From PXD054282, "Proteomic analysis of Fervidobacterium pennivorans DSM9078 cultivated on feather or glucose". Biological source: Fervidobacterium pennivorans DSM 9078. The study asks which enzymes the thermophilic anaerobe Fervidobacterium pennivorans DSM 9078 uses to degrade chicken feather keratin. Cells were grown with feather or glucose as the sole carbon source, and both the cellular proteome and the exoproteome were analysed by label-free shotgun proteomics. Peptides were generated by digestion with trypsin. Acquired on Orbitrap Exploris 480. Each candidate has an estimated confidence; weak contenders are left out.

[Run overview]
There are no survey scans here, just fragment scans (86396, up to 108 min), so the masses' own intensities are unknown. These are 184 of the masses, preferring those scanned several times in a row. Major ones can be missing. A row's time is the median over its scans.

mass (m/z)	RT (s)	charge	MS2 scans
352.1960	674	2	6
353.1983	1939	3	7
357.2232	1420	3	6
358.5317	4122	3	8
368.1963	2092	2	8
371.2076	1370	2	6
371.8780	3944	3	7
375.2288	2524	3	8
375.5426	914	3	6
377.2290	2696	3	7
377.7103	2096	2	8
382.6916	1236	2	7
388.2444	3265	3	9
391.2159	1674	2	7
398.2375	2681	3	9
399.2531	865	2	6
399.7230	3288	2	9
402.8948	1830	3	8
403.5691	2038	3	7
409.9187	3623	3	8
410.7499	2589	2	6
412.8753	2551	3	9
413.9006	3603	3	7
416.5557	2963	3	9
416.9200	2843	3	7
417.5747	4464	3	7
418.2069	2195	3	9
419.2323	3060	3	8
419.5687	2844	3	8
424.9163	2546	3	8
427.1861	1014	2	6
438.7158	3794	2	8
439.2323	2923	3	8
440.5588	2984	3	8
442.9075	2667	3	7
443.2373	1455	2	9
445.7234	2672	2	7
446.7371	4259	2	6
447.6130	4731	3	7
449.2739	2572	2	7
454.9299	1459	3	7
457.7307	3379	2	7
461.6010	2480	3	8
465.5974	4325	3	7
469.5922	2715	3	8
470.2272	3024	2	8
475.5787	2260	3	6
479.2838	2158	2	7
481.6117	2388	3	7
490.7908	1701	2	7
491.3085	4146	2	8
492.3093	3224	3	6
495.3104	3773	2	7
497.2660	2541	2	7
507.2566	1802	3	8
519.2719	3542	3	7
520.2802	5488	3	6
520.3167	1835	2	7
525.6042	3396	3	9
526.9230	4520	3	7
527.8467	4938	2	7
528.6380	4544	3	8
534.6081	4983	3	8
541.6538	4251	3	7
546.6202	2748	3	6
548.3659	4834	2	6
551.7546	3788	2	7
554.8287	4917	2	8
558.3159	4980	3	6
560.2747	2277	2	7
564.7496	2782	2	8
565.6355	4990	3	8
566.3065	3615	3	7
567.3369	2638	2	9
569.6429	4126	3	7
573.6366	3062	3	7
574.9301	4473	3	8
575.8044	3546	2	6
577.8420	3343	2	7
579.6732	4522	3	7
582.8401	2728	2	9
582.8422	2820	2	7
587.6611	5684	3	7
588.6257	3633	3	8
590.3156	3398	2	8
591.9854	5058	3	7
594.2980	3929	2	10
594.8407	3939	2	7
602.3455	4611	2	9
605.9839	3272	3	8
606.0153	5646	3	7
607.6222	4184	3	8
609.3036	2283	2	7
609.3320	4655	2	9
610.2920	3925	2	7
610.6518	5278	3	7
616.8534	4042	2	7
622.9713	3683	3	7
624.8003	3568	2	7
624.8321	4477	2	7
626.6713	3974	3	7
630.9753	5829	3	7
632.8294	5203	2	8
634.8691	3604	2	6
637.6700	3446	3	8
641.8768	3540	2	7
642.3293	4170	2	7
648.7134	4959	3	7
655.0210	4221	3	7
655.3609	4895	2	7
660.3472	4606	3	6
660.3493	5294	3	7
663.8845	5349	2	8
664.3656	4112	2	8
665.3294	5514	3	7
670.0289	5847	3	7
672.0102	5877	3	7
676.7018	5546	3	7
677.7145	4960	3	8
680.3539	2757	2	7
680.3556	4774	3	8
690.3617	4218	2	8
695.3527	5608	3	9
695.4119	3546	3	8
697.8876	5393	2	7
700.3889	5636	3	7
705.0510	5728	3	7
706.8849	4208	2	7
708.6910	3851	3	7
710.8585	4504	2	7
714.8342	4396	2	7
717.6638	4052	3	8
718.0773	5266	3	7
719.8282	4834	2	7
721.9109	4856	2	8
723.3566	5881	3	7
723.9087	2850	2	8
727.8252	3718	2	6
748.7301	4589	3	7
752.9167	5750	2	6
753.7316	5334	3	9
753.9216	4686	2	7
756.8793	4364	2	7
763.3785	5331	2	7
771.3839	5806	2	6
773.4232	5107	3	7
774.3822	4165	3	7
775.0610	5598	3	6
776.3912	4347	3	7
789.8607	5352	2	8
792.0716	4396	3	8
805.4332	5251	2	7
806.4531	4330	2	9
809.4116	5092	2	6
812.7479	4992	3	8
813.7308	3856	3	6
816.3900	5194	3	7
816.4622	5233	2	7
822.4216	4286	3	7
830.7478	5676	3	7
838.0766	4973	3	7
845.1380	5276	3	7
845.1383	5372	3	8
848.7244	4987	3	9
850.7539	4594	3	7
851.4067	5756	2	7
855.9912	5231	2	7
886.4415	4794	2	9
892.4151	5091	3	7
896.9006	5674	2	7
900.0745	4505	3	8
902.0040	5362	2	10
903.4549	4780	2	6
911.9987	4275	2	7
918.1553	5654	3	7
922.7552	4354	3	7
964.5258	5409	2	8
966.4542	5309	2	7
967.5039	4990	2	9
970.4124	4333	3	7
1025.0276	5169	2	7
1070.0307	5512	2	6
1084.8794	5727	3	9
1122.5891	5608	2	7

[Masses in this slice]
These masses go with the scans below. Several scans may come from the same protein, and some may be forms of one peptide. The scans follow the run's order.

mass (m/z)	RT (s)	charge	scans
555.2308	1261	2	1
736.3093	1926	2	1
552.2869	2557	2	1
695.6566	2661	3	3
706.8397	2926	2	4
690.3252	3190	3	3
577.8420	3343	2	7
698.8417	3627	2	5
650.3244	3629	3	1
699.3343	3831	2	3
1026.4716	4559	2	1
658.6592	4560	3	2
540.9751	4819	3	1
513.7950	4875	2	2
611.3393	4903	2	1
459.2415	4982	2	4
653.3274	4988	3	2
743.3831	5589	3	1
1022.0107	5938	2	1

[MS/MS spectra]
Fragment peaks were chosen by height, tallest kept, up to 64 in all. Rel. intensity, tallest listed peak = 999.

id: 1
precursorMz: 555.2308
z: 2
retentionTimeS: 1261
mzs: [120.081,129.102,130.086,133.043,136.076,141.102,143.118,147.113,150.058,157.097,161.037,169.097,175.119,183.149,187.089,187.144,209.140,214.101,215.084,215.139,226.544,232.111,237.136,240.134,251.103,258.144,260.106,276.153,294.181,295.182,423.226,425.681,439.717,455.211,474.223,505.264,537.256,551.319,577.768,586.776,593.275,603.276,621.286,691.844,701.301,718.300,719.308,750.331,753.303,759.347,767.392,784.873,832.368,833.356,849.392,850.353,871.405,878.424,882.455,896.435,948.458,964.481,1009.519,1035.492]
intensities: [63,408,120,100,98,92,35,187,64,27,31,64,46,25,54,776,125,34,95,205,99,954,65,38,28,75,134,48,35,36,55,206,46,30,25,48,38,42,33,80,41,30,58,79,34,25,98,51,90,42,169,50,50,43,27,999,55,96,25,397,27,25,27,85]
Assignment: C[Carbamidomethyl]VPC[Carbamidomethyl]REGTM
Reliability: very strong
Other possibilities: none
Protein: NADH:ubiquinone oxidoreductase, NADH-binding (51 kD) subunit (Ferpe_0861, H9UBT2)
Peak annotations: 133.04 a(1); 150.06 y(1); 232.11 a(2); 251.10 y(2); 260.11 b(2); 425.68 y(7)++; 593.28 y(5); 701.30 PC[Carbamidomethyl]REGT internal; 753.30 y(6); 850.35 y(7)

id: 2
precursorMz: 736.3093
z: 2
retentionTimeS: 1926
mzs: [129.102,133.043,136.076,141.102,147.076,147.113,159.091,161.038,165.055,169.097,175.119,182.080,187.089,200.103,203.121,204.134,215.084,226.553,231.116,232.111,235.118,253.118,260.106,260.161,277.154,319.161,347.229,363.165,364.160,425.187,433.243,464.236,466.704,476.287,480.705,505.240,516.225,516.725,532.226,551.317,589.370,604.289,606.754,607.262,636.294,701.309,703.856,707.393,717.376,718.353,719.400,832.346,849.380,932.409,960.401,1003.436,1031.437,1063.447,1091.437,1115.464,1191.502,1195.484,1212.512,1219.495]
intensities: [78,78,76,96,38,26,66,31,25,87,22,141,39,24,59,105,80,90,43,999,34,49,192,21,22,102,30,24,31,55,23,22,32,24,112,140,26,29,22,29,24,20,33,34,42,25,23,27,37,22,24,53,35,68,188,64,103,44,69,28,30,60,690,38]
Compared with scan 1, this peptide measures about 362.16 Da heavier. Recurring here: that scan's b(2). Shifted by that mass, divided by the ion's charge: scan 1's y(6) to 1115.46 (y(9) here), y(7) to 1212.51 (y(10) here), y(7)++ to 606.75 (y(10)++ here).
Assignment: C[Carbamidomethyl]VPC[Carbamidomethyl]REGTMQAY
Reliability: very strong
Other possibilities: none
Protein: NADH:ubiquinone oxidoreductase, NADH-binding (51 kD) subunit (Ferpe_0861, H9UBT2)
Peak annotations: 133.04 a(1); 136.08 immonium Y; 182.08 y(1); 200.10 QA internal; 232.11 a(2); 253.12 y(2); 260.11 b(2); 363.17 y(3)-H2O; 480.71 b(8)++; 606.75 y(10)++; 932.41 a(8); 960.40 b(8); 1063.45 a(9); 1091.44 b(9); 1115.46 y(9); 1191.50 a(10); 1195.48 y(10)-NH3; 1212.51 y(10); 1219.50 b(10)

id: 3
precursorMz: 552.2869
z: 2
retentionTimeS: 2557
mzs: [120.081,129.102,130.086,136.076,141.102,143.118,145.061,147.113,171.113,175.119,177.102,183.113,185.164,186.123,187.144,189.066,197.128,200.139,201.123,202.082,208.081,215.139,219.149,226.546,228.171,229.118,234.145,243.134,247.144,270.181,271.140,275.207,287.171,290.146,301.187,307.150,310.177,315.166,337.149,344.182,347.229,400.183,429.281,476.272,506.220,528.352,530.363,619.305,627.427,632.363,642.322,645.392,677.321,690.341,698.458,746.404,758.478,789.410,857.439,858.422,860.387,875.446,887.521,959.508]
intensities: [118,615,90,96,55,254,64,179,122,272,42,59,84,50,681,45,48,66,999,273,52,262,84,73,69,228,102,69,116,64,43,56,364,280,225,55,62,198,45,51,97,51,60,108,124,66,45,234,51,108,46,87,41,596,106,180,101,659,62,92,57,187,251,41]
Assignment: SGGIVAITDDR
Reliability: very strong
Other possibilities: none
Protein: NADH:ubiquinone oxidoreductase, NADH-binding (51 kD) subunit (Ferpe_0861, H9UBT2)
Peak annotations: 145.06 b(2); 175.12 y(1); 202.08 b(3); 270.18 GIV internal; 287.17 a(4); 290.15 y(2); 315.17 b(4); 506.22 y(4); 619.31 y(5); 690.34 y(6); 789.41 y(7); 959.51 y(9)

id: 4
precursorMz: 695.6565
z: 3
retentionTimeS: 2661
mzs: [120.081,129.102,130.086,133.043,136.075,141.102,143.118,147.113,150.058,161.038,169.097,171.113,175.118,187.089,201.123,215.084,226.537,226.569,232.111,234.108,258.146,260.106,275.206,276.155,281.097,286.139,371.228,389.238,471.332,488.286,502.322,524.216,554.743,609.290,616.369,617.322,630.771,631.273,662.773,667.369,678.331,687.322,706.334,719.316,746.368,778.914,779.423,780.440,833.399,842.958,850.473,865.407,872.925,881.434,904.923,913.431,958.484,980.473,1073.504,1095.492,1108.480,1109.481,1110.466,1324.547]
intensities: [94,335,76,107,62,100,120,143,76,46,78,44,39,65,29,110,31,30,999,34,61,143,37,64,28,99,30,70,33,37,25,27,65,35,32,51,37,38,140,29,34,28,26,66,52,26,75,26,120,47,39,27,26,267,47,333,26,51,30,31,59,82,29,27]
Assignment: C[Carbamidomethyl]VPC[Carbamidomethyl]REGTM[Oxidation]QAYNILEK
Reliability: very strong
Other possibilities: none
Protein: NADH:ubiquinone oxidoreductase, NADH-binding (51 kD) subunit (Ferpe_0861, H9UBT2)
Peak annotations: 129.10 y(1)-H2O; 130.09 y(1)-NH3; 133.04 a(1); 136.08 immonium Y; 147.11 y(1); 232.11 a(2); 258.15 y(2)-H2O; 260.11 b(2); 276.16 y(2); 371.23 y(3)-H2O; 389.24 y(3); 502.32 y(4); 609.29 y(15)+++; 616.37 y(5); 779.42 y(6); 850.47 y(7); 881.43 y(15)-CH4SO++; 904.92 y(15)-NH3++; 913.43 y(15)++
Another precursor seems to contribute: FGHNHLGETDFSEEAIER (3+), giving 175.12 y(1); 488.29 y(4); 617.32 y(5); 746.37 y(6); 833.40 y(7); 980.47 y(8); 1095.49 y(9); 1108.48 b(10)

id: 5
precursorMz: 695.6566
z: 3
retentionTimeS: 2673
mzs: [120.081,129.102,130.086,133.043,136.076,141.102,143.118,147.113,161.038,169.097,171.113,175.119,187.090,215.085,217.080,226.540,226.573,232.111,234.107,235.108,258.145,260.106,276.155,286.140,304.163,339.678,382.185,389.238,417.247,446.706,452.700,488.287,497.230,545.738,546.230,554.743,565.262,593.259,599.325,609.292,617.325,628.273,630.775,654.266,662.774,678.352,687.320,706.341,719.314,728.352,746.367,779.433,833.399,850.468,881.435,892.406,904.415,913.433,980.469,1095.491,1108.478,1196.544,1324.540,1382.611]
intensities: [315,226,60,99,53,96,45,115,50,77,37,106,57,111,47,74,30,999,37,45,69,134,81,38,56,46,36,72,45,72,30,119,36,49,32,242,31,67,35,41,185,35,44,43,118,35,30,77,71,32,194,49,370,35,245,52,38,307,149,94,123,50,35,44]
The same precursor as scan 4 and at about the same time. The peaks in common include that scan's b(2), y(1), y(2), y(3), y(6), y(7), y(15)++ and y(15)+++.
Assignment: C[Carbamidomethyl]VPC[Carbamidomethyl]REGTM[Oxidation]QAYNILEK
Reliability: strong
Other possibilities: none
Protein: NADH:ubiquinone oxidoreductase, NADH-binding (51 kD) subunit (Ferpe_0861, H9UBT2)
Peak annotations: 129.10 y(1)-H2O; 130.09 y(1)-NH3; 133.04 a(1); 136.08 immonium Y; 147.11 y(1); 232.11 a(2); 258.15 y(2)-H2O; 260.11 b(2); 276.16 y(2); 389.24 y(3); 609.29 y(15)+++; 779.43 y(6); 850.47 y(7); 881.44 y(15)-CH4SO++; 913.43 y(15)++
Another precursor seems to contribute: FGHNHLGETDFSEEAIER (3+), giving 175.12 y(1); 304.16 y(2); 417.25 y(3); 593.26 b(5); 617.33 y(5); 706.34 b(6); 746.37 y(6); 833.40 y(7); 892.41 b(8); 980.47 y(8); 1095.49 y(9); 1108.48 b(10); 1196.54 y(10); 1382.61 y(12)

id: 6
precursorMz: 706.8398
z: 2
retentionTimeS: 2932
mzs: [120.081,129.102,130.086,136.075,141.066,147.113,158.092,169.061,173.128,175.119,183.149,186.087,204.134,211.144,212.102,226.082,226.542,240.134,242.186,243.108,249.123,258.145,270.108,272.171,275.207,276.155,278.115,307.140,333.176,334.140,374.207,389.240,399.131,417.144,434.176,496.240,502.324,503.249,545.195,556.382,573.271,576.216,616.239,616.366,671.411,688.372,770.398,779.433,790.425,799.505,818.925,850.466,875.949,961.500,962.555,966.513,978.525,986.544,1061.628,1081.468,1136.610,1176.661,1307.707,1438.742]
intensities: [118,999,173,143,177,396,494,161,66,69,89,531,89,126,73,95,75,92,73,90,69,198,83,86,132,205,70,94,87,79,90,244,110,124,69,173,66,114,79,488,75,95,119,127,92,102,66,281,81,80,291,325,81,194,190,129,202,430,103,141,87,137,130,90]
Compared with scan 4, this peptide measures about 672.28 Da lighter. Shared peaks include scan 4's y(1), y(2), y(3), y(4), y(5), y(6) and y(7).
Assignment: EGTM[Oxidation]QAYNILEK
Reliability: very strong
Other possibilities: none
Protein: NADH:ubiquinone oxidoreductase, NADH-binding (51 kD) subunit (Ferpe_0861, H9UBT2)
Peak annotations: 129.10 y(1)-H2O; 130.09 y(1)-NH3; 136.08 immonium Y; 147.11 y(1); 169.06 b(2)-H2O; 258.15 y(2)-H2O; 270.11 b(3)-H2O; 276.16 y(2); 389.24 y(3); 417.14 b(4)-H2O; 502.32 y(4); 616.24 b(6)-H2O; 616.37 y(5); 779.43 y(6); 850.47 y(7); 961.50 y(8)-NH3; 978.53 y(8)

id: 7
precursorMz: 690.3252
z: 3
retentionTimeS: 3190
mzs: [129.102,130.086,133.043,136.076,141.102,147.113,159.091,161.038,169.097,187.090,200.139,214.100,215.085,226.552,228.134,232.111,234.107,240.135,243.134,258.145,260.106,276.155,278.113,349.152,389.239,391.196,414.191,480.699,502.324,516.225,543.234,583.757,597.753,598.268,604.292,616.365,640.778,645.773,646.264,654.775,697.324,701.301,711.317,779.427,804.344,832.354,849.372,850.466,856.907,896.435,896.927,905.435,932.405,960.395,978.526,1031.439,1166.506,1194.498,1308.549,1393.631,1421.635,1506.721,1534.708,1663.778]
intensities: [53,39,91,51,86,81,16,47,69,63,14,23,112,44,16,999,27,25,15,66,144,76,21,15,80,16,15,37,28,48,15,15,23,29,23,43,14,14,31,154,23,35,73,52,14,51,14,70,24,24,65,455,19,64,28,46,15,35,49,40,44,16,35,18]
Compared with scan 4, this peptide measures about 15.99 Da lighter. Shared peaks include that scan's b(2), y(1), y(2), y(3), y(4), y(5), y(6) and y(7). Shifted by that mass, divided by the ion's charge: that scan's y(15)++ to 905.44.
Assignment: C[Carbamidomethyl]VPC[Carbamidomethyl]REGTMQAYNILEK
Reliability: very strong
Other possibilities: none
Protein: NADH:ubiquinone oxidoreductase, NADH-binding (51 kD) subunit (Ferpe_0861, H9UBT2)
Peak annotations: 129.10 y(1)-H2O; 130.09 y(1)-NH3; 133.04 a(1); 136.08 immonium Y; 147.11 y(1); 200.14 NI-CO internal; 228.13 NI internal; 232.11 a(2); 243.13 LE internal; 258.15 y(2)-H2O; 260.11 b(2); 276.16 y(2); 278.11 YN internal; 349.15 AYN internal; 389.24 y(3); 391.20 YNI internal; 414.19 PC[Carbamidomethyl]R internal; 502.32 y(4); 543.23 PC[Carbamidomethyl]RE internal; 616.37 y(5); 645.77 b(11)++; 701.30 PC[Carbamidomethyl]REGT internal; 779.43 y(6); 832.35 b(14)-NH3++; 850.47 y(7); 856.91 y(14)++; 896.44 y(15)-H2O++; 896.93 y(15)-NH3++; 905.44 y(15)++; 932.41 a(8); 960.40 b(8); 978.53 y(8)

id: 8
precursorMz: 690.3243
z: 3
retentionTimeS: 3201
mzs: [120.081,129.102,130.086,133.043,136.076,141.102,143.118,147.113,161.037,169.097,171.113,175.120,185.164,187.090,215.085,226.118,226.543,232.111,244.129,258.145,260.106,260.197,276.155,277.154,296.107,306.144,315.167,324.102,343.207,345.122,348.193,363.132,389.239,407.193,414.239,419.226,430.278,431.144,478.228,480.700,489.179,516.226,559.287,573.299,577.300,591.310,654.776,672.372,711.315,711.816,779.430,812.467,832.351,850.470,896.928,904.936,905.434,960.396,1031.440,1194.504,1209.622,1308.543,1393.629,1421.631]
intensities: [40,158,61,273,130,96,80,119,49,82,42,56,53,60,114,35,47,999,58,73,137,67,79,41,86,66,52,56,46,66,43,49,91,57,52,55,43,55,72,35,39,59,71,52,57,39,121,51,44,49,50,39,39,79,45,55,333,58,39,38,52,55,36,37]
The same precursor as scan 7 and at about the same time. The peaks in common include that scan's b(2), b(8), y(1), y(2), y(3), y(6), y(7) and y(15)++.
Assignment: C[Carbamidomethyl]VPC[Carbamidomethyl]REGTMQAYNILEK
Reliability: strong
Other possibilities: none
Protein: NADH:ubiquinone oxidoreductase, NADH-binding (51 kD) subunit (Ferpe_0861, H9UBT2)
Peak annotations: 129.10 y(1)-H2O; 130.09 y(1)-NH3; 133.04 a(1); 136.08 immonium Y; 147.11 y(1); 232.11 a(2); 258.15 y(2)-H2O; 260.11 b(2); 276.16 y(2); 389.24 y(3); 480.70 b(8)++; 779.43 y(6); 832.35 b(14)-NH3++; 850.47 y(7); 896.93 y(15)-NH3++; 905.43 y(15)++; 960.40 b(8)

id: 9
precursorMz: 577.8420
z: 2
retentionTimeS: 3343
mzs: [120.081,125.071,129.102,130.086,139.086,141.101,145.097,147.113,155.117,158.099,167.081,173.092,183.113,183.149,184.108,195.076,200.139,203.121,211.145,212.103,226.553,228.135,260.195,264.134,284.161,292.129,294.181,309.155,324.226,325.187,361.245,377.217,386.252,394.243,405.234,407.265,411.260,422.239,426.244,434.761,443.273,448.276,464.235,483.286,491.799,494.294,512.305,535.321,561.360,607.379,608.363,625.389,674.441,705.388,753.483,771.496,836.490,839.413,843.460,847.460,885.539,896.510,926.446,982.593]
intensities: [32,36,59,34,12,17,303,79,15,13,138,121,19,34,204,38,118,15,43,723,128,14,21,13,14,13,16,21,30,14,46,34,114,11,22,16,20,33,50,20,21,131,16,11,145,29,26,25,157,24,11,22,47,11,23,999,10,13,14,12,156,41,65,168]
Assignment: TAPNPIISTLK
Reliability: very strong
Other possibilities: none
Protein: NADH:ubiquinone oxidoreductase, NADH-binding (51 kD) subunit (Ferpe_0861, H9UBT2)
Peak annotations: 129.10 y(1)-H2O; 130.09 y(1)-NH3; 145.10 a(2); 147.11 y(1); 173.09 b(2); 183.15 PI-CO internal; 184.11 PN-CO internal; 211.15 PI internal; 212.10 PN internal; 260.20 y(2); 309.16 PNP internal; 324.23 PII internal; 325.19 NPI internal; 361.25 y(3); 386.25 y(7)++; 411.26 PIIS internal; 422.24 PNPI internal; 434.76 y(8)-NH3++; 443.27 y(8)++; 448.28 y(4); 483.29 y(9)-NH3++; 491.80 y(9)++; 512.31 PIIST internal; 535.32 PNPII internal; 561.36 y(5); 625.39 PIISTL internal; 674.44 y(6); 753.48 y(7)-H2O; 771.50 y(7); 885.54 y(8); 982.59 y(9)

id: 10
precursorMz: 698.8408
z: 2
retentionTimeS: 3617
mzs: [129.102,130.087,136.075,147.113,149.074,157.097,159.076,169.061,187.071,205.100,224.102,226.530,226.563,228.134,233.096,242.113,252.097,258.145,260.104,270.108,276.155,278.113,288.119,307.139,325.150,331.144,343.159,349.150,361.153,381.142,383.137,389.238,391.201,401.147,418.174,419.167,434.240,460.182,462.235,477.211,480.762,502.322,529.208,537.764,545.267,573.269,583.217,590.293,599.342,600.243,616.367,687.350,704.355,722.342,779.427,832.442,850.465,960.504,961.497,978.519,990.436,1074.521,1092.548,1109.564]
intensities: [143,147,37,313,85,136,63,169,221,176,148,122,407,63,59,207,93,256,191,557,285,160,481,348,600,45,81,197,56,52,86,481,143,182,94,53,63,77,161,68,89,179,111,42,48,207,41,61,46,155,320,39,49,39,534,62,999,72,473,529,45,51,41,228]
Relative to scan 6, this peptide measures about 16.00 Da lighter. Shared peaks include scan 6's y(1), y(2), y(3), y(4), y(5), y(6), y(7) and y(8).
Assignment: EGTMQAYNILEK
Reliability: very strong
Other possibilities: none
Protein: NADH:ubiquinone oxidoreductase, NADH-binding (51 kD) subunit (Ferpe_0861, H9UBT2)
Peak annotations: 129.10 y(1)-H2O; 130.09 y(1)-NH3; 136.08 immonium Y; 147.11 y(1); 159.08 a(2); 169.06 b(2)-H2O; 187.07 b(2); 205.10 TM-CO internal; 228.13 NI internal; 233.10 TM internal; 258.15 y(2)-H2O; 260.10 MQ internal; 270.11 b(3)-H2O; 276.16 y(2); 278.11 YN internal; 288.12 b(3); 331.14 MQA internal; 349.15 AYN internal; 361.15 TMQ internal; 389.24 y(3); 401.15 b(4)-H2O; 418.17 GTMQ internal; 462.24 AYNI internal; 477.21 QAYN internal; 480.76 y(8)-H2O++; 502.32 y(4); 529.21 b(5)-H2O; 599.34 y(5)-NH3; 600.24 b(6)-H2O; 616.37 y(5); 779.43 y(6); 850.47 y(7); 960.50 y(8)-H2O; 961.50 y(8)-NH3; 978.52 y(8); 990.44 b(9)-H2O; 1109.56 y(9)

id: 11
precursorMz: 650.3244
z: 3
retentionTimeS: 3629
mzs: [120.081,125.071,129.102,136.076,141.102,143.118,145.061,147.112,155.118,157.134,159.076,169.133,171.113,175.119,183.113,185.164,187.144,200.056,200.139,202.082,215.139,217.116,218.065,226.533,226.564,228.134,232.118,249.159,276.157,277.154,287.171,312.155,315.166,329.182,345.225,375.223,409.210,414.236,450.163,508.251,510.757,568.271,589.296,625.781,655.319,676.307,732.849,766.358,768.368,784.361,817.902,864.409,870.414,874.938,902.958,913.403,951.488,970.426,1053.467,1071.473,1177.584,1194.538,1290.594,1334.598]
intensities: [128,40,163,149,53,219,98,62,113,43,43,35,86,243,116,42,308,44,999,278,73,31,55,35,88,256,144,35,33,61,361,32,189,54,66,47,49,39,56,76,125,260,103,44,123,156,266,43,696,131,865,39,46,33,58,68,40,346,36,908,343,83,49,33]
Compared with scan 3, this peptide measures about 845.39 Da heavier. The peaks in common include that scan's b(2), b(3), b(4) and y(1).
Assignment: SGGIVAITDDRC[Carbamidomethyl]MVEVAR
Reliability: very strong
Other possibilities: none
Protein: NADH:ubiquinone oxidoreductase, NADH-binding (51 kD) subunit (Ferpe_0861, H9UBT2)
Peak annotations: 145.06 b(2); 175.12 y(1); 202.08 b(3); 228.13 GGI internal; 287.17 y(5)++; 315.17 b(4); 345.23 y(3); 414.24 b(5); 510.76 y(8)++; 568.27 y(9)++; 625.78 y(10)++; 676.31 y(11)++; 732.85 y(12)++; 768.37 y(13)++; 817.90 y(14)++; 864.41 y(7); 902.96 y(16)++

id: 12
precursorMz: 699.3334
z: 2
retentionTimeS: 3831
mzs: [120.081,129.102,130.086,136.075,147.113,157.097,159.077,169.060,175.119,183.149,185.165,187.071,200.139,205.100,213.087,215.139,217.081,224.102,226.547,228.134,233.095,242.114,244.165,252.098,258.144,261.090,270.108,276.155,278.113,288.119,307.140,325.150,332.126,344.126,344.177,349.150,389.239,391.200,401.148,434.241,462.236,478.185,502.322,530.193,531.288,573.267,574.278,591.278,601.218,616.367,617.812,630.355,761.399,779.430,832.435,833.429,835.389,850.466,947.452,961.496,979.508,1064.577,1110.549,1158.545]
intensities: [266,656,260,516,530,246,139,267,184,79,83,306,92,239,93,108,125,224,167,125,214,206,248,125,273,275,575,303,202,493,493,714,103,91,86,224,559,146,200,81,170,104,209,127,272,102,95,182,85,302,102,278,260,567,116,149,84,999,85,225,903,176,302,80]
Relative to scan 10, this peptide measures about 0.99 Da heavier. The peaks in common include scan 10's b(3), y(1), y(2), y(3), y(4), y(5), y(6) and y(7). Shifted by that mass: that scan's y(8) to 979.51, y(9) to 1110.55.
Assignment: EGTMQ[Deamidated]AYNILEK
Reliability: very strong
Other possibilities: none
Protein: NADH:ubiquinone oxidoreductase, NADH-binding (51 kD) subunit (Ferpe_0861, H9UBT2)
Peak annotations: 129.10 y(1)-H2O; 130.09 y(1)-NH3; 136.08 immonium Y; 147.11 y(1); 159.08 a(2); 169.06 b(2)-H2O; 187.07 b(2); 200.14 NI-CO internal; 205.10 TM-CO internal; 228.13 NI internal; 233.10 TM internal; 258.14 y(2)-H2O; 261.09 MQ[Deamidated] internal; 270.11 b(3)-H2O; 276.16 y(2); 278.11 YN internal; 288.12 b(3); 332.13 MQ[Deamidated]A internal; 349.15 AYN internal; 389.24 y(3); 391.20 YNI internal; 401.15 b(4)-H2O; 462.24 AYNI internal; 502.32 y(4); 530.19 b(5)-H2O; 616.37 y(5); 779.43 y(6); 850.47 y(7); 961.50 y(8)-H2O; 979.51 y(8); 1110.55 y(9)

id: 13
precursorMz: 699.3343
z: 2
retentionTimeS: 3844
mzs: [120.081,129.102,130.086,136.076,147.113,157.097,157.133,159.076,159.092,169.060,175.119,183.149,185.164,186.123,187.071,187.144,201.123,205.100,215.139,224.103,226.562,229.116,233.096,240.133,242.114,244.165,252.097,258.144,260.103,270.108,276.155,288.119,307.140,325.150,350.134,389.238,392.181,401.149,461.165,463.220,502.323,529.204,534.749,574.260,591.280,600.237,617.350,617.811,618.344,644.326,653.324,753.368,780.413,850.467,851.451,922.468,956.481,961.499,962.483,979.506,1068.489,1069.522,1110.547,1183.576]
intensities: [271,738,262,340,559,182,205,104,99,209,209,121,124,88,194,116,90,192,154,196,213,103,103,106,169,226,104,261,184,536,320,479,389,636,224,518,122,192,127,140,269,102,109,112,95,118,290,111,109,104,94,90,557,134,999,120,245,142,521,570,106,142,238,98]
Same precursor as scan 12 and at about the same time. A modification may sit on another residue here, which would move the fragments between the two sites. Shared peaks include scan 12's b(2), b(3), y(1), y(2), y(3), y(4), y(8) and y(9).
Assignment: EGTMQAYN[Deamidated]ILEK
Reliability: very strong
Other possibilities: none
Protein: NADH:ubiquinone oxidoreductase, NADH-binding (51 kD) subunit (Ferpe_0861, H9UBT2)
Peak annotations: 129.10 y(1)-H2O; 130.09 y(1)-NH3; 136.08 immonium Y; 147.11 y(1); 159.08 a(2); 169.06 b(2)-H2O; 187.07 b(2); 205.10 TM-CO internal; 233.10 TM internal; 258.14 y(2)-H2O; 270.11 b(3)-H2O; 276.16 y(2); 288.12 b(3); 350.13 AYN[Deamidated] internal; 389.24 y(3); 392.18 YN[Deamidated]I internal; 401.15 b(4)-H2O; 463.22 AYN[Deamidated]I internal; 502.32 y(4); 529.20 b(5)-H2O; 617.35 y(5); 780.41 y(6); 851.45 y(7); 961.50 y(8)-H2O; 962.48 y(8)-NH3; 979.51 y(8); 1110.55 y(9)

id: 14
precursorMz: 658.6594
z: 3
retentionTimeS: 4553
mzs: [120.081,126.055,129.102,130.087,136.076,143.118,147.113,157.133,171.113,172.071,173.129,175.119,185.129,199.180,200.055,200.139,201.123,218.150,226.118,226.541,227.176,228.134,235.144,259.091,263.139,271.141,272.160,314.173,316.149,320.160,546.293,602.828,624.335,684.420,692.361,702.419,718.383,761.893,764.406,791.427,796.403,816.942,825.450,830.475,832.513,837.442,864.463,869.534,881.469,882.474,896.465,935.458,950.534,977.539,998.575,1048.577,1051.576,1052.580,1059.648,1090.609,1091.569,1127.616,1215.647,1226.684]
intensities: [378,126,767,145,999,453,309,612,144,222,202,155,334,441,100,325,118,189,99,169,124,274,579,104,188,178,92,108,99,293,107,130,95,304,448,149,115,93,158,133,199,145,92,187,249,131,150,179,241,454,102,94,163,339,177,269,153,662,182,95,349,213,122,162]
Against scan 6, the neutral mass is about 561.29 Da heavier. The peaks in common include that scan's y(1). Shifted by that mass: that scan's y(2) to 837.44 (y(7) here), y(3) to 950.53 (y(8) here).
Assignment: EGTM[Oxidation]QAYNILEKFTQGK
Reliability: weak
Other possibilities: none
Protein: NADH:ubiquinone oxidoreductase, NADH-binding (51 kD) subunit (Ferpe_0861, H9UBT2), if the peptide is right
Peak annotations: 120.08 immonium F; 129.10 y(1)-H2O; 130.09 y(1)-NH3; 136.08 immonium Y; 147.11 y(1); 761.89 y(13)-NH3++; 837.44 y(7); 950.53 y(8)
Another precursor seems to contribute: ALSISMM[Oxidation]VEEGKPIIWR (3+), giving 175.12 y(1); 185.13 b(2); 272.16 b(3); 684.42 y(5); 869.53 y(7); 998.58 y(8); 1127.62 y(9); 1226.68 y(10)

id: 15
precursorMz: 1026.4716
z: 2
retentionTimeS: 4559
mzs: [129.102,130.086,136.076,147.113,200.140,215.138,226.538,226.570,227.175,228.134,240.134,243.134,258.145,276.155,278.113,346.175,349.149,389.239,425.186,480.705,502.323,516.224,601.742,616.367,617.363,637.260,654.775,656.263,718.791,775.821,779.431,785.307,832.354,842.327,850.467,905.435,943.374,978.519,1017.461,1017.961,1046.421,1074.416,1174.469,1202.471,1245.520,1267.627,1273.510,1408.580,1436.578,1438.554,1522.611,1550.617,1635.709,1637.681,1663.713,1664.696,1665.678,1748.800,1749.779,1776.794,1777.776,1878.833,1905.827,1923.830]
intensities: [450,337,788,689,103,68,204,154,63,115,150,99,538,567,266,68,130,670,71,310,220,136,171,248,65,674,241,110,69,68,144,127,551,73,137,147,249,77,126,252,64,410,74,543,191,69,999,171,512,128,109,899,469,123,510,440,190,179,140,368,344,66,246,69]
Against scan 8, this peptide measures about 17.02 Da lighter. The peaks in common include scan 8's y(1), y(2), y(3), y(6), y(7) and y(15)++. Shifted by that mass: that scan's b(8) to 943.37.
Assignment: C[Pyro-carbamidomethyl]VPC[Carbamidomethyl]REGTMQAYNILEK
Reliability: moderate
Other possibilities: none
Protein: NADH:ubiquinone oxidoreductase, NADH-binding (51 kD) subunit (Ferpe_0861, H9UBT2), if the peptide is right
Peak annotations: 129.10 y(1)-H2O; 130.09 y(1)-NH3; 136.08 immonium Y; 147.11 y(1); 200.14 NI-CO internal; 215.14 LE-CO internal; 227.18 IL internal; 228.13 NI internal; 243.13 LE internal; 258.15 y(2)-H2O; 276.16 y(2); 278.11 YN internal; 349.15 AYN internal; 389.24 y(3); 502.32 y(4); 601.74 b(10)++; 616.37 y(5); 637.26 b(11)++; 656.26 b(5); 718.79 b(12)++; 779.43 y(6); 785.31 b(6); 832.35 b(14)++; 842.33 b(7); 850.47 y(7); 905.44 y(15)++; 943.37 b(8); 978.52 y(8); 1017.46 p-H2O++; 1017.96 p-NH3++; 1046.42 a(9); 1074.42 b(9); 1202.47 b(10); 1245.52 a(11); 1267.63 y(11); 1273.51 b(11); 1408.58 a(12); 1436.58 b(12); 1550.62 b(13); 1635.71 a(14); 1663.71 b(14); 1748.80 a(15); 1776.79 b(15); 1905.83 b(16)

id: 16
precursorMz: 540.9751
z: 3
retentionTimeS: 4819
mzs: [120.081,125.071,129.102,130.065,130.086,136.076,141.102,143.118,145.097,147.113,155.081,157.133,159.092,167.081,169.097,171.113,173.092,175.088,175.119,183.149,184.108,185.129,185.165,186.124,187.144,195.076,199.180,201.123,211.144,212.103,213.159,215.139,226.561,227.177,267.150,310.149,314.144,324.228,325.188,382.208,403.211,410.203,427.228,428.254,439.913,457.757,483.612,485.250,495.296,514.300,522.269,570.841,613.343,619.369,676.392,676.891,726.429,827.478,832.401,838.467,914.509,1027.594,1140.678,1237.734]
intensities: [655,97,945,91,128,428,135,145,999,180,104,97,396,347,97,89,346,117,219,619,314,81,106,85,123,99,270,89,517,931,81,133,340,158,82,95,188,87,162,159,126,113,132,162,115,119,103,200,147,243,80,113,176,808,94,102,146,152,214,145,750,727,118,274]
Compared with scan 9, this peptide measures about 466.23 Da heavier. Recurring here: scan 9's b(2). Shifted by that mass: scan 9's y(1) to 613.34 (y(4) here), y(2) to 726.43 (y(5) here), y(3) to 827.48 (y(6) here), y(4) to 914.51 (y(7) here), y(5) to 1027.59 (y(8) here).
Assignment: TAPNPIISTLKYFR
Reliability: very strong
Other possibilities: none
Protein: NADH:ubiquinone oxidoreductase, NADH-binding (51 kD) subunit (Ferpe_0861, H9UBT2)
Peak annotations: 120.08 immonium F; 136.08 immonium Y; 141.10 AP-CO internal; 145.10 a(2); 155.08 b(2)-H2O; 169.10 AP internal; 173.09 b(2); 175.12 y(1); 183.15 PI-CO internal; 184.11 PN-CO internal; 187.14 TL-CO internal; 199.18 II-CO internal; 201.12 IS internal; 211.14 PI internal; 212.10 PN internal; 215.14 TL internal; 227.18 II internal; 324.23 PII internal; 325.19 NPI internal; 457.76 y(7)++; 483.61 y(12)+++; 485.25 y(3); 514.30 y(8)++; 570.84 y(9)++; 613.34 y(4); 619.37 y(10)++; 676.39 y(11)++; 676.89 y(11)++ isotope; 726.43 y(5); 827.48 y(6); 914.51 y(7); 1027.59 y(8); 1140.68 y(9); 1237.73 y(10)

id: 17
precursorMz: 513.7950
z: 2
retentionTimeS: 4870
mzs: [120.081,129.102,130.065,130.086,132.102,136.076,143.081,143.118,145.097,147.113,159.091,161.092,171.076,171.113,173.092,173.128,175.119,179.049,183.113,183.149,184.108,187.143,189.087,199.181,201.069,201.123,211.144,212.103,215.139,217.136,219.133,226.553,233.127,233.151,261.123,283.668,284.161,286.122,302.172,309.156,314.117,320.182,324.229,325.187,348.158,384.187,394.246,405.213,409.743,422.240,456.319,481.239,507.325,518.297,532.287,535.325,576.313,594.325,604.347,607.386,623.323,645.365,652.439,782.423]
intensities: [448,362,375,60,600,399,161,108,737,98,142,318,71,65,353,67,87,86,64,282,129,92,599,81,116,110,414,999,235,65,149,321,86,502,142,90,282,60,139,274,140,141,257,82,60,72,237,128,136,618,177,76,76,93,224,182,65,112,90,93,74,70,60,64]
Against scan 9, the neutral mass is about 128.09 Da lighter. Recurring here: scan 9's b(2). Moved by the same mass: scan 9's y(2) to 132.10 (y(1) here), y(3) to 233.15 (y(2) here), y(4) to 320.18 (y(3) here).
Assignment: TAPNPIISTL
Reliability: very strong
Other possibilities: none
Protein: NADH:ubiquinone oxidoreductase, NADH-binding (51 kD) subunit (Ferpe_0861, H9UBT2)
Peak annotations: 132.10 y(1); 145.10 a(2); 173.09 b(2); 215.14 y(2)-H2O; 233.15 y(2); 302.17 y(3)-H2O; 309.16 PNP internal; 320.18 y(3); 324.23 PII internal; 325.19 NPI internal; 384.19 b(4); 422.24 PNPI internal; 481.24 b(5); 535.33 PNPII internal; 576.31 b(6)-H2O; 594.33 b(6)

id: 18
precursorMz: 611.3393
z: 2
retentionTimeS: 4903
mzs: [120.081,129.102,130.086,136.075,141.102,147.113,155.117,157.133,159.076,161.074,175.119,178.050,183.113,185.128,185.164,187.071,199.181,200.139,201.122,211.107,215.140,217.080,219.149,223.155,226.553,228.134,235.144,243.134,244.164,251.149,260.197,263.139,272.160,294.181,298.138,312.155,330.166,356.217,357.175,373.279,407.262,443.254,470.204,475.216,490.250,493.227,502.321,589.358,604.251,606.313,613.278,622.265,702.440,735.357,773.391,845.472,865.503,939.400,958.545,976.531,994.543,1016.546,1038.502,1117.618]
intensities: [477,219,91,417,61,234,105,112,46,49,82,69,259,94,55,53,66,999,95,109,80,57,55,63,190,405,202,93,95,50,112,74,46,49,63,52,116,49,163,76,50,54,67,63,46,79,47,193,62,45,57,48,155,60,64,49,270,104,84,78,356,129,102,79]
Assignment: NLEYLSEIIK
Reliability: very strong
Other possibilities: none
Protein: NADH:ubiquinone oxidoreductase, NADH-binding (51 kD) subunit (Ferpe_0861, H9UBT2)
Peak annotations: 129.10 y(1)-H2O; 130.09 y(1)-NH3; 136.08 immonium Y; 147.11 y(1); 183.11 LS-H2O internal; 200.14 a(2); 201.12 LS internal; 211.11 b(2)-NH3; 215.14 LE-CO internal; 217.08 SE internal; 228.13 b(2); 243.13 LE internal; 260.20 y(2); 312.16 LSE-H2O internal; 330.17 LSE internal; 356.22 EII internal; 357.18 b(3); 373.28 y(3); 493.23 EYLS internal; 502.32 y(4); 589.36 y(5); 702.44 y(6); 865.50 y(7); 976.53 y(8)-H2O; 994.54 y(8)

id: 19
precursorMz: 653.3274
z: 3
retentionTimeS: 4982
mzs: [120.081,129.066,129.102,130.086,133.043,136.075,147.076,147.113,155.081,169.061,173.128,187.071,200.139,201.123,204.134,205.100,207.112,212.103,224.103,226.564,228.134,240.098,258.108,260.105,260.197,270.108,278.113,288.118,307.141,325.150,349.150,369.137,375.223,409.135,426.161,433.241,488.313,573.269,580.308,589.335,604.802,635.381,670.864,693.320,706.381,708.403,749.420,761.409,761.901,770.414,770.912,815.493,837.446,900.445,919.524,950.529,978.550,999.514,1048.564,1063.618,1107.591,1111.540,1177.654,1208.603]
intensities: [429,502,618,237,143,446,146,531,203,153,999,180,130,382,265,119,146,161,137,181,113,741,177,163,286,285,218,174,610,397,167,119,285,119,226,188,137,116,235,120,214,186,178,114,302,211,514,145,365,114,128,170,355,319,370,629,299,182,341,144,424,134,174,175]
Against scan 10, this peptide measures about 561.29 Da heavier. The peaks in common include scan 10's b(2), b(3) and y(1). Shifted by that mass: that scan's y(2) to 837.45 (y(7) here), y(3) to 950.53 (y(8) here), y(4) to 1063.62 (y(9) here), y(5) to 1177.65 (y(10) here).
Assignment: EGTMQAYNILEKFTQGK
Reliability: very strong
Other possibilities: none
Protein: NADH:ubiquinone oxidoreductase, NADH-binding (51 kD) subunit (Ferpe_0861, H9UBT2)
Peak annotations: 120.08 immonium F; 129.10 y(1)-H2O; 130.09 y(1)-NH3; 136.08 immonium Y; 147.11 y(1); 169.06 b(2)-H2O; 187.07 b(2); 204.13 y(2); 270.11 b(3)-H2O; 288.12 b(3); 349.15 AYN internal; 433.24 y(4); 580.31 y(5); 589.34 y(10)++; 670.86 y(11)++; 706.38 y(12)++; 708.40 y(6); 761.41 y(13)-H2O++; 761.90 y(13)-NH3++; 770.41 y(13)++; 770.91 y(13)++ isotope; 837.45 y(7); 950.53 y(8); 1063.62 y(9); 1177.65 y(10)

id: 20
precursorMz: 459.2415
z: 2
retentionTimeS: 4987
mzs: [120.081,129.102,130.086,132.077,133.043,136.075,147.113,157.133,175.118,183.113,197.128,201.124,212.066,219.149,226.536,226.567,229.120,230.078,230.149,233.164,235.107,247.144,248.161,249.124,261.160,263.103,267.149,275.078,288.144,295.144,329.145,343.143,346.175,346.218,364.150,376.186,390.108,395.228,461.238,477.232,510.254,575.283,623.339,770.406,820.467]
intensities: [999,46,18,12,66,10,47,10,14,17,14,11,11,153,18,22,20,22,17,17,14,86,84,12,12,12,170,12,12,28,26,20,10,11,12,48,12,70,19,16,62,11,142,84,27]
Assignment: FFLDFTK
Reliability: very strong
Other possibilities: none
Protein: NADH:ubiquinone oxidoreductase, NADH-binding (51 kD) subunit (Ferpe_0861, H9UBT2)
Peak annotations: 120.08 immonium F; 129.10 y(1)-H2O; 130.09 y(1)-NH3; 147.11 y(1); 230.15 y(2)-H2O; 233.16 FL-CO internal; 235.11 DF-CO internal; 248.16 y(2); 249.12 FT internal; 261.16 FL internal; 263.10 DF internal; 267.15 a(2); 295.14 b(2); 364.15 DFT internal; 376.19 FLD internal; 395.23 y(3); 477.23 LDFT internal; 510.25 y(4); 623.34 y(5); 770.41 y(6)

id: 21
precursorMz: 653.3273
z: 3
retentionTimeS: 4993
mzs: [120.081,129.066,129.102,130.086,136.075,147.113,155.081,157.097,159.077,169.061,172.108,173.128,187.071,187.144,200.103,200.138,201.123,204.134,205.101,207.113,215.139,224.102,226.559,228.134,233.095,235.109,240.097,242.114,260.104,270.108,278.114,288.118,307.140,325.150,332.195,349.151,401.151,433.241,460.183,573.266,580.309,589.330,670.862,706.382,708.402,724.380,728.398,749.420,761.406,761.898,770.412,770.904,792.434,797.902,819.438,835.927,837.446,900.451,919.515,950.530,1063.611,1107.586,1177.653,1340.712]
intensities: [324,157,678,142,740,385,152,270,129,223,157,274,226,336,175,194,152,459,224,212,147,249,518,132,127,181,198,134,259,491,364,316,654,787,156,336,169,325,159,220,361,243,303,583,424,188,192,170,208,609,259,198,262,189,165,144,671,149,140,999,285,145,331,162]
The same precursor as scan 19 and at about the same time. The peaks in common include scan 19's y(7), y(8), y(9), y(10), y(10)++, y(11)++, y(12)++ and y(13)++.
Assignment: EGTMQAYNILEKFTQGK
Reliability: very strong
Other possibilities: none
Protein: NADH:ubiquinone oxidoreductase, NADH-binding (51 kD) subunit (Ferpe_0861, H9UBT2)
Peak annotations: 120.08 immonium F; 129.10 y(1)-H2O; 130.09 y(1)-NH3; 136.08 immonium Y; 147.11 y(1); 159.08 a(2); 169.06 b(2)-H2O; 172.11 QA-CO internal; 187.07 b(2); 200.10 QA internal; 200.14 NI-CO internal; 204.13 y(2); 205.10 TM-CO internal; 207.11 AY-CO internal; 228.13 NI internal; 233.10 TM internal; 235.11 AY internal; 260.10 MQ internal; 270.11 b(3)-H2O; 278.11 YN internal; 288.12 b(3); 332.20 y(3); 349.15 AYN internal; 401.15 b(4)-H2O; 433.24 y(4); 580.31 y(5); 589.33 y(10)++; 670.86 y(11)++; 706.38 y(12)++; 708.40 y(6); 761.41 y(13)-H2O++; 761.90 y(13)-NH3++; 770.41 y(13)++; 819.44 y(7)-H2O; 835.93 y(14)++; 837.45 y(7); 950.53 y(8); 1063.61 y(9); 1177.65 y(10); 1340.71 y(11)

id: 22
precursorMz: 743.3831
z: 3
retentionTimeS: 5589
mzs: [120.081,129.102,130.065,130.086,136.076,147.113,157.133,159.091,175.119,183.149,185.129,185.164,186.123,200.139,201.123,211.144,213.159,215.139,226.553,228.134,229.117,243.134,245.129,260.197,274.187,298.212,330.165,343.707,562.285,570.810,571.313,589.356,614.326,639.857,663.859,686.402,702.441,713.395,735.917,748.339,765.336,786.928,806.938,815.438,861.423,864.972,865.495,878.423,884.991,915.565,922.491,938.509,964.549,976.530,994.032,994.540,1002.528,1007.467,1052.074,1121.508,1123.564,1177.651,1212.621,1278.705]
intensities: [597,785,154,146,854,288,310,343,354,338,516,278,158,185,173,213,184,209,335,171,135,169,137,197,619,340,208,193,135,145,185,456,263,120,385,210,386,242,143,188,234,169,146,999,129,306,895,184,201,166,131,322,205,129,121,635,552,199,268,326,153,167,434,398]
Relative to scan 18, this peptide measures about 1006.46 Da heavier. Shared peaks include that scan's y(1), y(2), y(5), y(6), y(7) and y(8).
Assignment: GKATYEDLENLEYLSEIIK
Reliability: very strong
Other possibilities: none
Protein: NADH:ubiquinone oxidoreductase, NADH-binding (51 kD) subunit (Ferpe_0861, H9UBT2)
Peak annotations: 120.08 b(3)-H2O++; 129.10 y(1)-H2O; 130.09 y(1)-NH3; 136.08 immonium Y; 147.11 y(1); 186.12 b(2); 260.20 y(2); 330.17 LSE internal; 589.36 y(5); 702.44 y(6); 765.34 b(7); 865.50 y(7); 878.42 b(8); 976.53 y(8)-H2O; 994.54 y(8); 1007.47 b(9); 1121.51 b(10)

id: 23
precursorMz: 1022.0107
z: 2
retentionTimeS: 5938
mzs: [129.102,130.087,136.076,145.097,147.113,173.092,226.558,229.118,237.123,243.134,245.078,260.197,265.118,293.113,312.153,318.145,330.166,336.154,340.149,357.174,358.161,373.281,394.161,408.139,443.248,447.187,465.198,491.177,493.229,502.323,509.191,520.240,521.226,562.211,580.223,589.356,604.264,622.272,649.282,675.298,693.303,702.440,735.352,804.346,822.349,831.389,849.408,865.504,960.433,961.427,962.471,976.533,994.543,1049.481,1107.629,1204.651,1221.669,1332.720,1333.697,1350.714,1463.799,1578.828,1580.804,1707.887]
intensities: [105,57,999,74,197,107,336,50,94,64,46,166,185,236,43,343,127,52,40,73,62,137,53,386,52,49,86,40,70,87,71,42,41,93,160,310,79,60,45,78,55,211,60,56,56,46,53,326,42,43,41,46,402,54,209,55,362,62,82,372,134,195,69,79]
Against scan 22, the neutral mass is about 185.12 Da lighter. Recurring here: that scan's y(1), y(2), y(5), y(6), y(7) and y(8). Moved by the same mass: that scan's b(7) to 580.22 (b(5) here), b(8) to 693.30 (b(6) here), b(9) to 822.35 (b(7) here).
Assignment: ATYEDLENLEYLSEIIK
Reliability: very strong
Other possibilities: none
Protein: NADH:ubiquinone oxidoreductase, NADH-binding (51 kD) subunit (Ferpe_0861, H9UBT2)
Peak annotations: 129.10 y(1)-H2O; 130.09 y(1)-NH3; 136.08 immonium Y; 145.10 a(2); 147.11 y(1); 173.09 b(2); 229.12 DL internal; 237.12 TY-CO internal; 243.13 LE internal; 245.08 ED internal; 260.20 y(2); 265.12 TY internal; 293.11 YE internal; 312.15 LSE-H2O internal; 318.15 b(3)-H2O; 330.17 LSE internal; 336.15 b(3); 340.15 EDL-H2O internal; 357.17 LEN internal; 358.16 EDL internal; 373.28 y(3); 394.16 TYE internal; 408.14 YED internal; 443.25 LSEI internal; 447.19 b(4)-H2O; 465.20 b(4); 493.23 EYLS internal; 502.32 y(4); 509.19 TYED internal; 520.24 NLEY internal; 521.23 YEDL internal; 562.21 b(5)-H2O; 580.22 b(5); 589.36 y(5); 675.30 b(6)-H2O; 693.30 b(6); 702.44 y(6); 804.35 b(7)-H2O; 822.35 b(7); 865.50 y(7); 976.53 y(8)-H2O; 994.54 y(8); 1049.48 b(9); 1107.63 y(9); 1204.65 y(10)-NH3; 1221.67 y(10); 1333.70 y(11)-NH3; 1350.71 y(11); 1463.80 y(12); 1578.83 y(13)

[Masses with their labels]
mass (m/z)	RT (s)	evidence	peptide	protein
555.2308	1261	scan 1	C[Carbamidomethyl]VPC[Carbamidomethyl]REGTM	NADH:ubiquinone oxidoreductase, NADH-binding (51 kD) subunit (H9UBT2)
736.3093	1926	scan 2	C[Carbamidomethyl]VPC[Carbamidomethyl]REGTMQAY	NADH:ubiquinone oxidoreductase, NADH-binding (51 kD) subunit (H9UBT2)
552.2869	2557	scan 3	SGGIVAITDDR	NADH:ubiquinone oxidoreductase, NADH-binding (51 kD) subunit (H9UBT2)
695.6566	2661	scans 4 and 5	C[Carbamidomethyl]VPC[Carbamidomethyl]REGTM[Oxidation]QAYNILEK	NADH:ubiquinone oxidoreductase, NADH-binding (51 kD) subunit (H9UBT2)
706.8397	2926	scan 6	EGTM[Oxidation]QAYNILEK	NADH:ubiquinone oxidoreductase, NADH-binding (51 kD) subunit (H9UBT2)
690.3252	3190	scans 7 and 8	C[Carbamidomethyl]VPC[Carbamidomethyl]REGTMQAYNILEK	NADH:ubiquinone oxidoreductase, NADH-binding (51 kD) subunit (H9UBT2)
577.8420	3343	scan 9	TAPNPIISTLK	NADH:ubiquinone oxidoreductase, NADH-binding (51 kD) subunit (H9UBT2)
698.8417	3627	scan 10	EGTMQAYNILEK	NADH:ubiquinone oxidoreductase, NADH-binding (51 kD) subunit (H9UBT2)
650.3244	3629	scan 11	SGGIVAITDDRC[Carbamidomethyl]MVEVAR	NADH:ubiquinone oxidoreductase, NADH-binding (51 kD) subunit (H9UBT2)
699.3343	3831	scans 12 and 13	EGTMQ[Deamidated]AYNILEK	NADH:ubiquinone oxidoreductase, NADH-binding (51 kD) subunit (H9UBT2)
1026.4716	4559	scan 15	C[Pyro-carbamidomethyl]VPC[Carbamidomethyl]REGTMQAYNILEK (uncertain)	NADH:ubiquinone oxidoreductase, NADH-binding (51 kD) subunit (H9UBT2), if the peptide is right
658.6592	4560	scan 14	EGTM[Oxidation]QAYNILEKFTQGK (uncertain)	NADH:ubiquinone oxidoreductase, NADH-binding (51 kD) subunit (H9UBT2), if the peptide is right
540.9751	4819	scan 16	TAPNPIISTLKYFR	NADH:ubiquinone oxidoreductase, NADH-binding (51 kD) subunit (H9UBT2)
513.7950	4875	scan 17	TAPNPIISTL	NADH:ubiquinone oxidoreductase, NADH-binding (51 kD) subunit (H9UBT2)
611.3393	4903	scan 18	NLEYLSEIIK	NADH:ubiquinone oxidoreductase, NADH-binding (51 kD) subunit (H9UBT2)
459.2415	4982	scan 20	FFLDFTK	NADH:ubiquinone oxidoreductase, NADH-binding (51 kD) subunit (H9UBT2)
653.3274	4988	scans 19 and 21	EGTMQAYNILEKFTQGK	NADH:ubiquinone oxidoreductase, NADH-binding (51 kD) subunit (H9UBT2)
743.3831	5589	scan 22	GKATYEDLENLEYLSEIIK	NADH:ubiquinone oxidoreductase, NADH-binding (51 kD) subunit (H9UBT2)
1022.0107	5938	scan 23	ATYEDLENLEYLSEIIK	NADH:ubiquinone oxidoreductase, NADH-binding (51 kD) subunit (H9UBT2)

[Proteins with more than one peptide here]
- Scans 1, 2, 3, 4, 5, 6, 7, 8, 9, 10, 11, 12, 13, 16, 17, 18, 19, 20, 21, 22 and 23: 14 peptides of NADH:ubiquinone oxidoreductase, NADH-binding (51 kD) subunit (Ferpe_0861, H9UBT2). These scans cover residues 464-488, 495-533 and 543-556 of its 634 residues. Scans 14 and 15 may belong here too.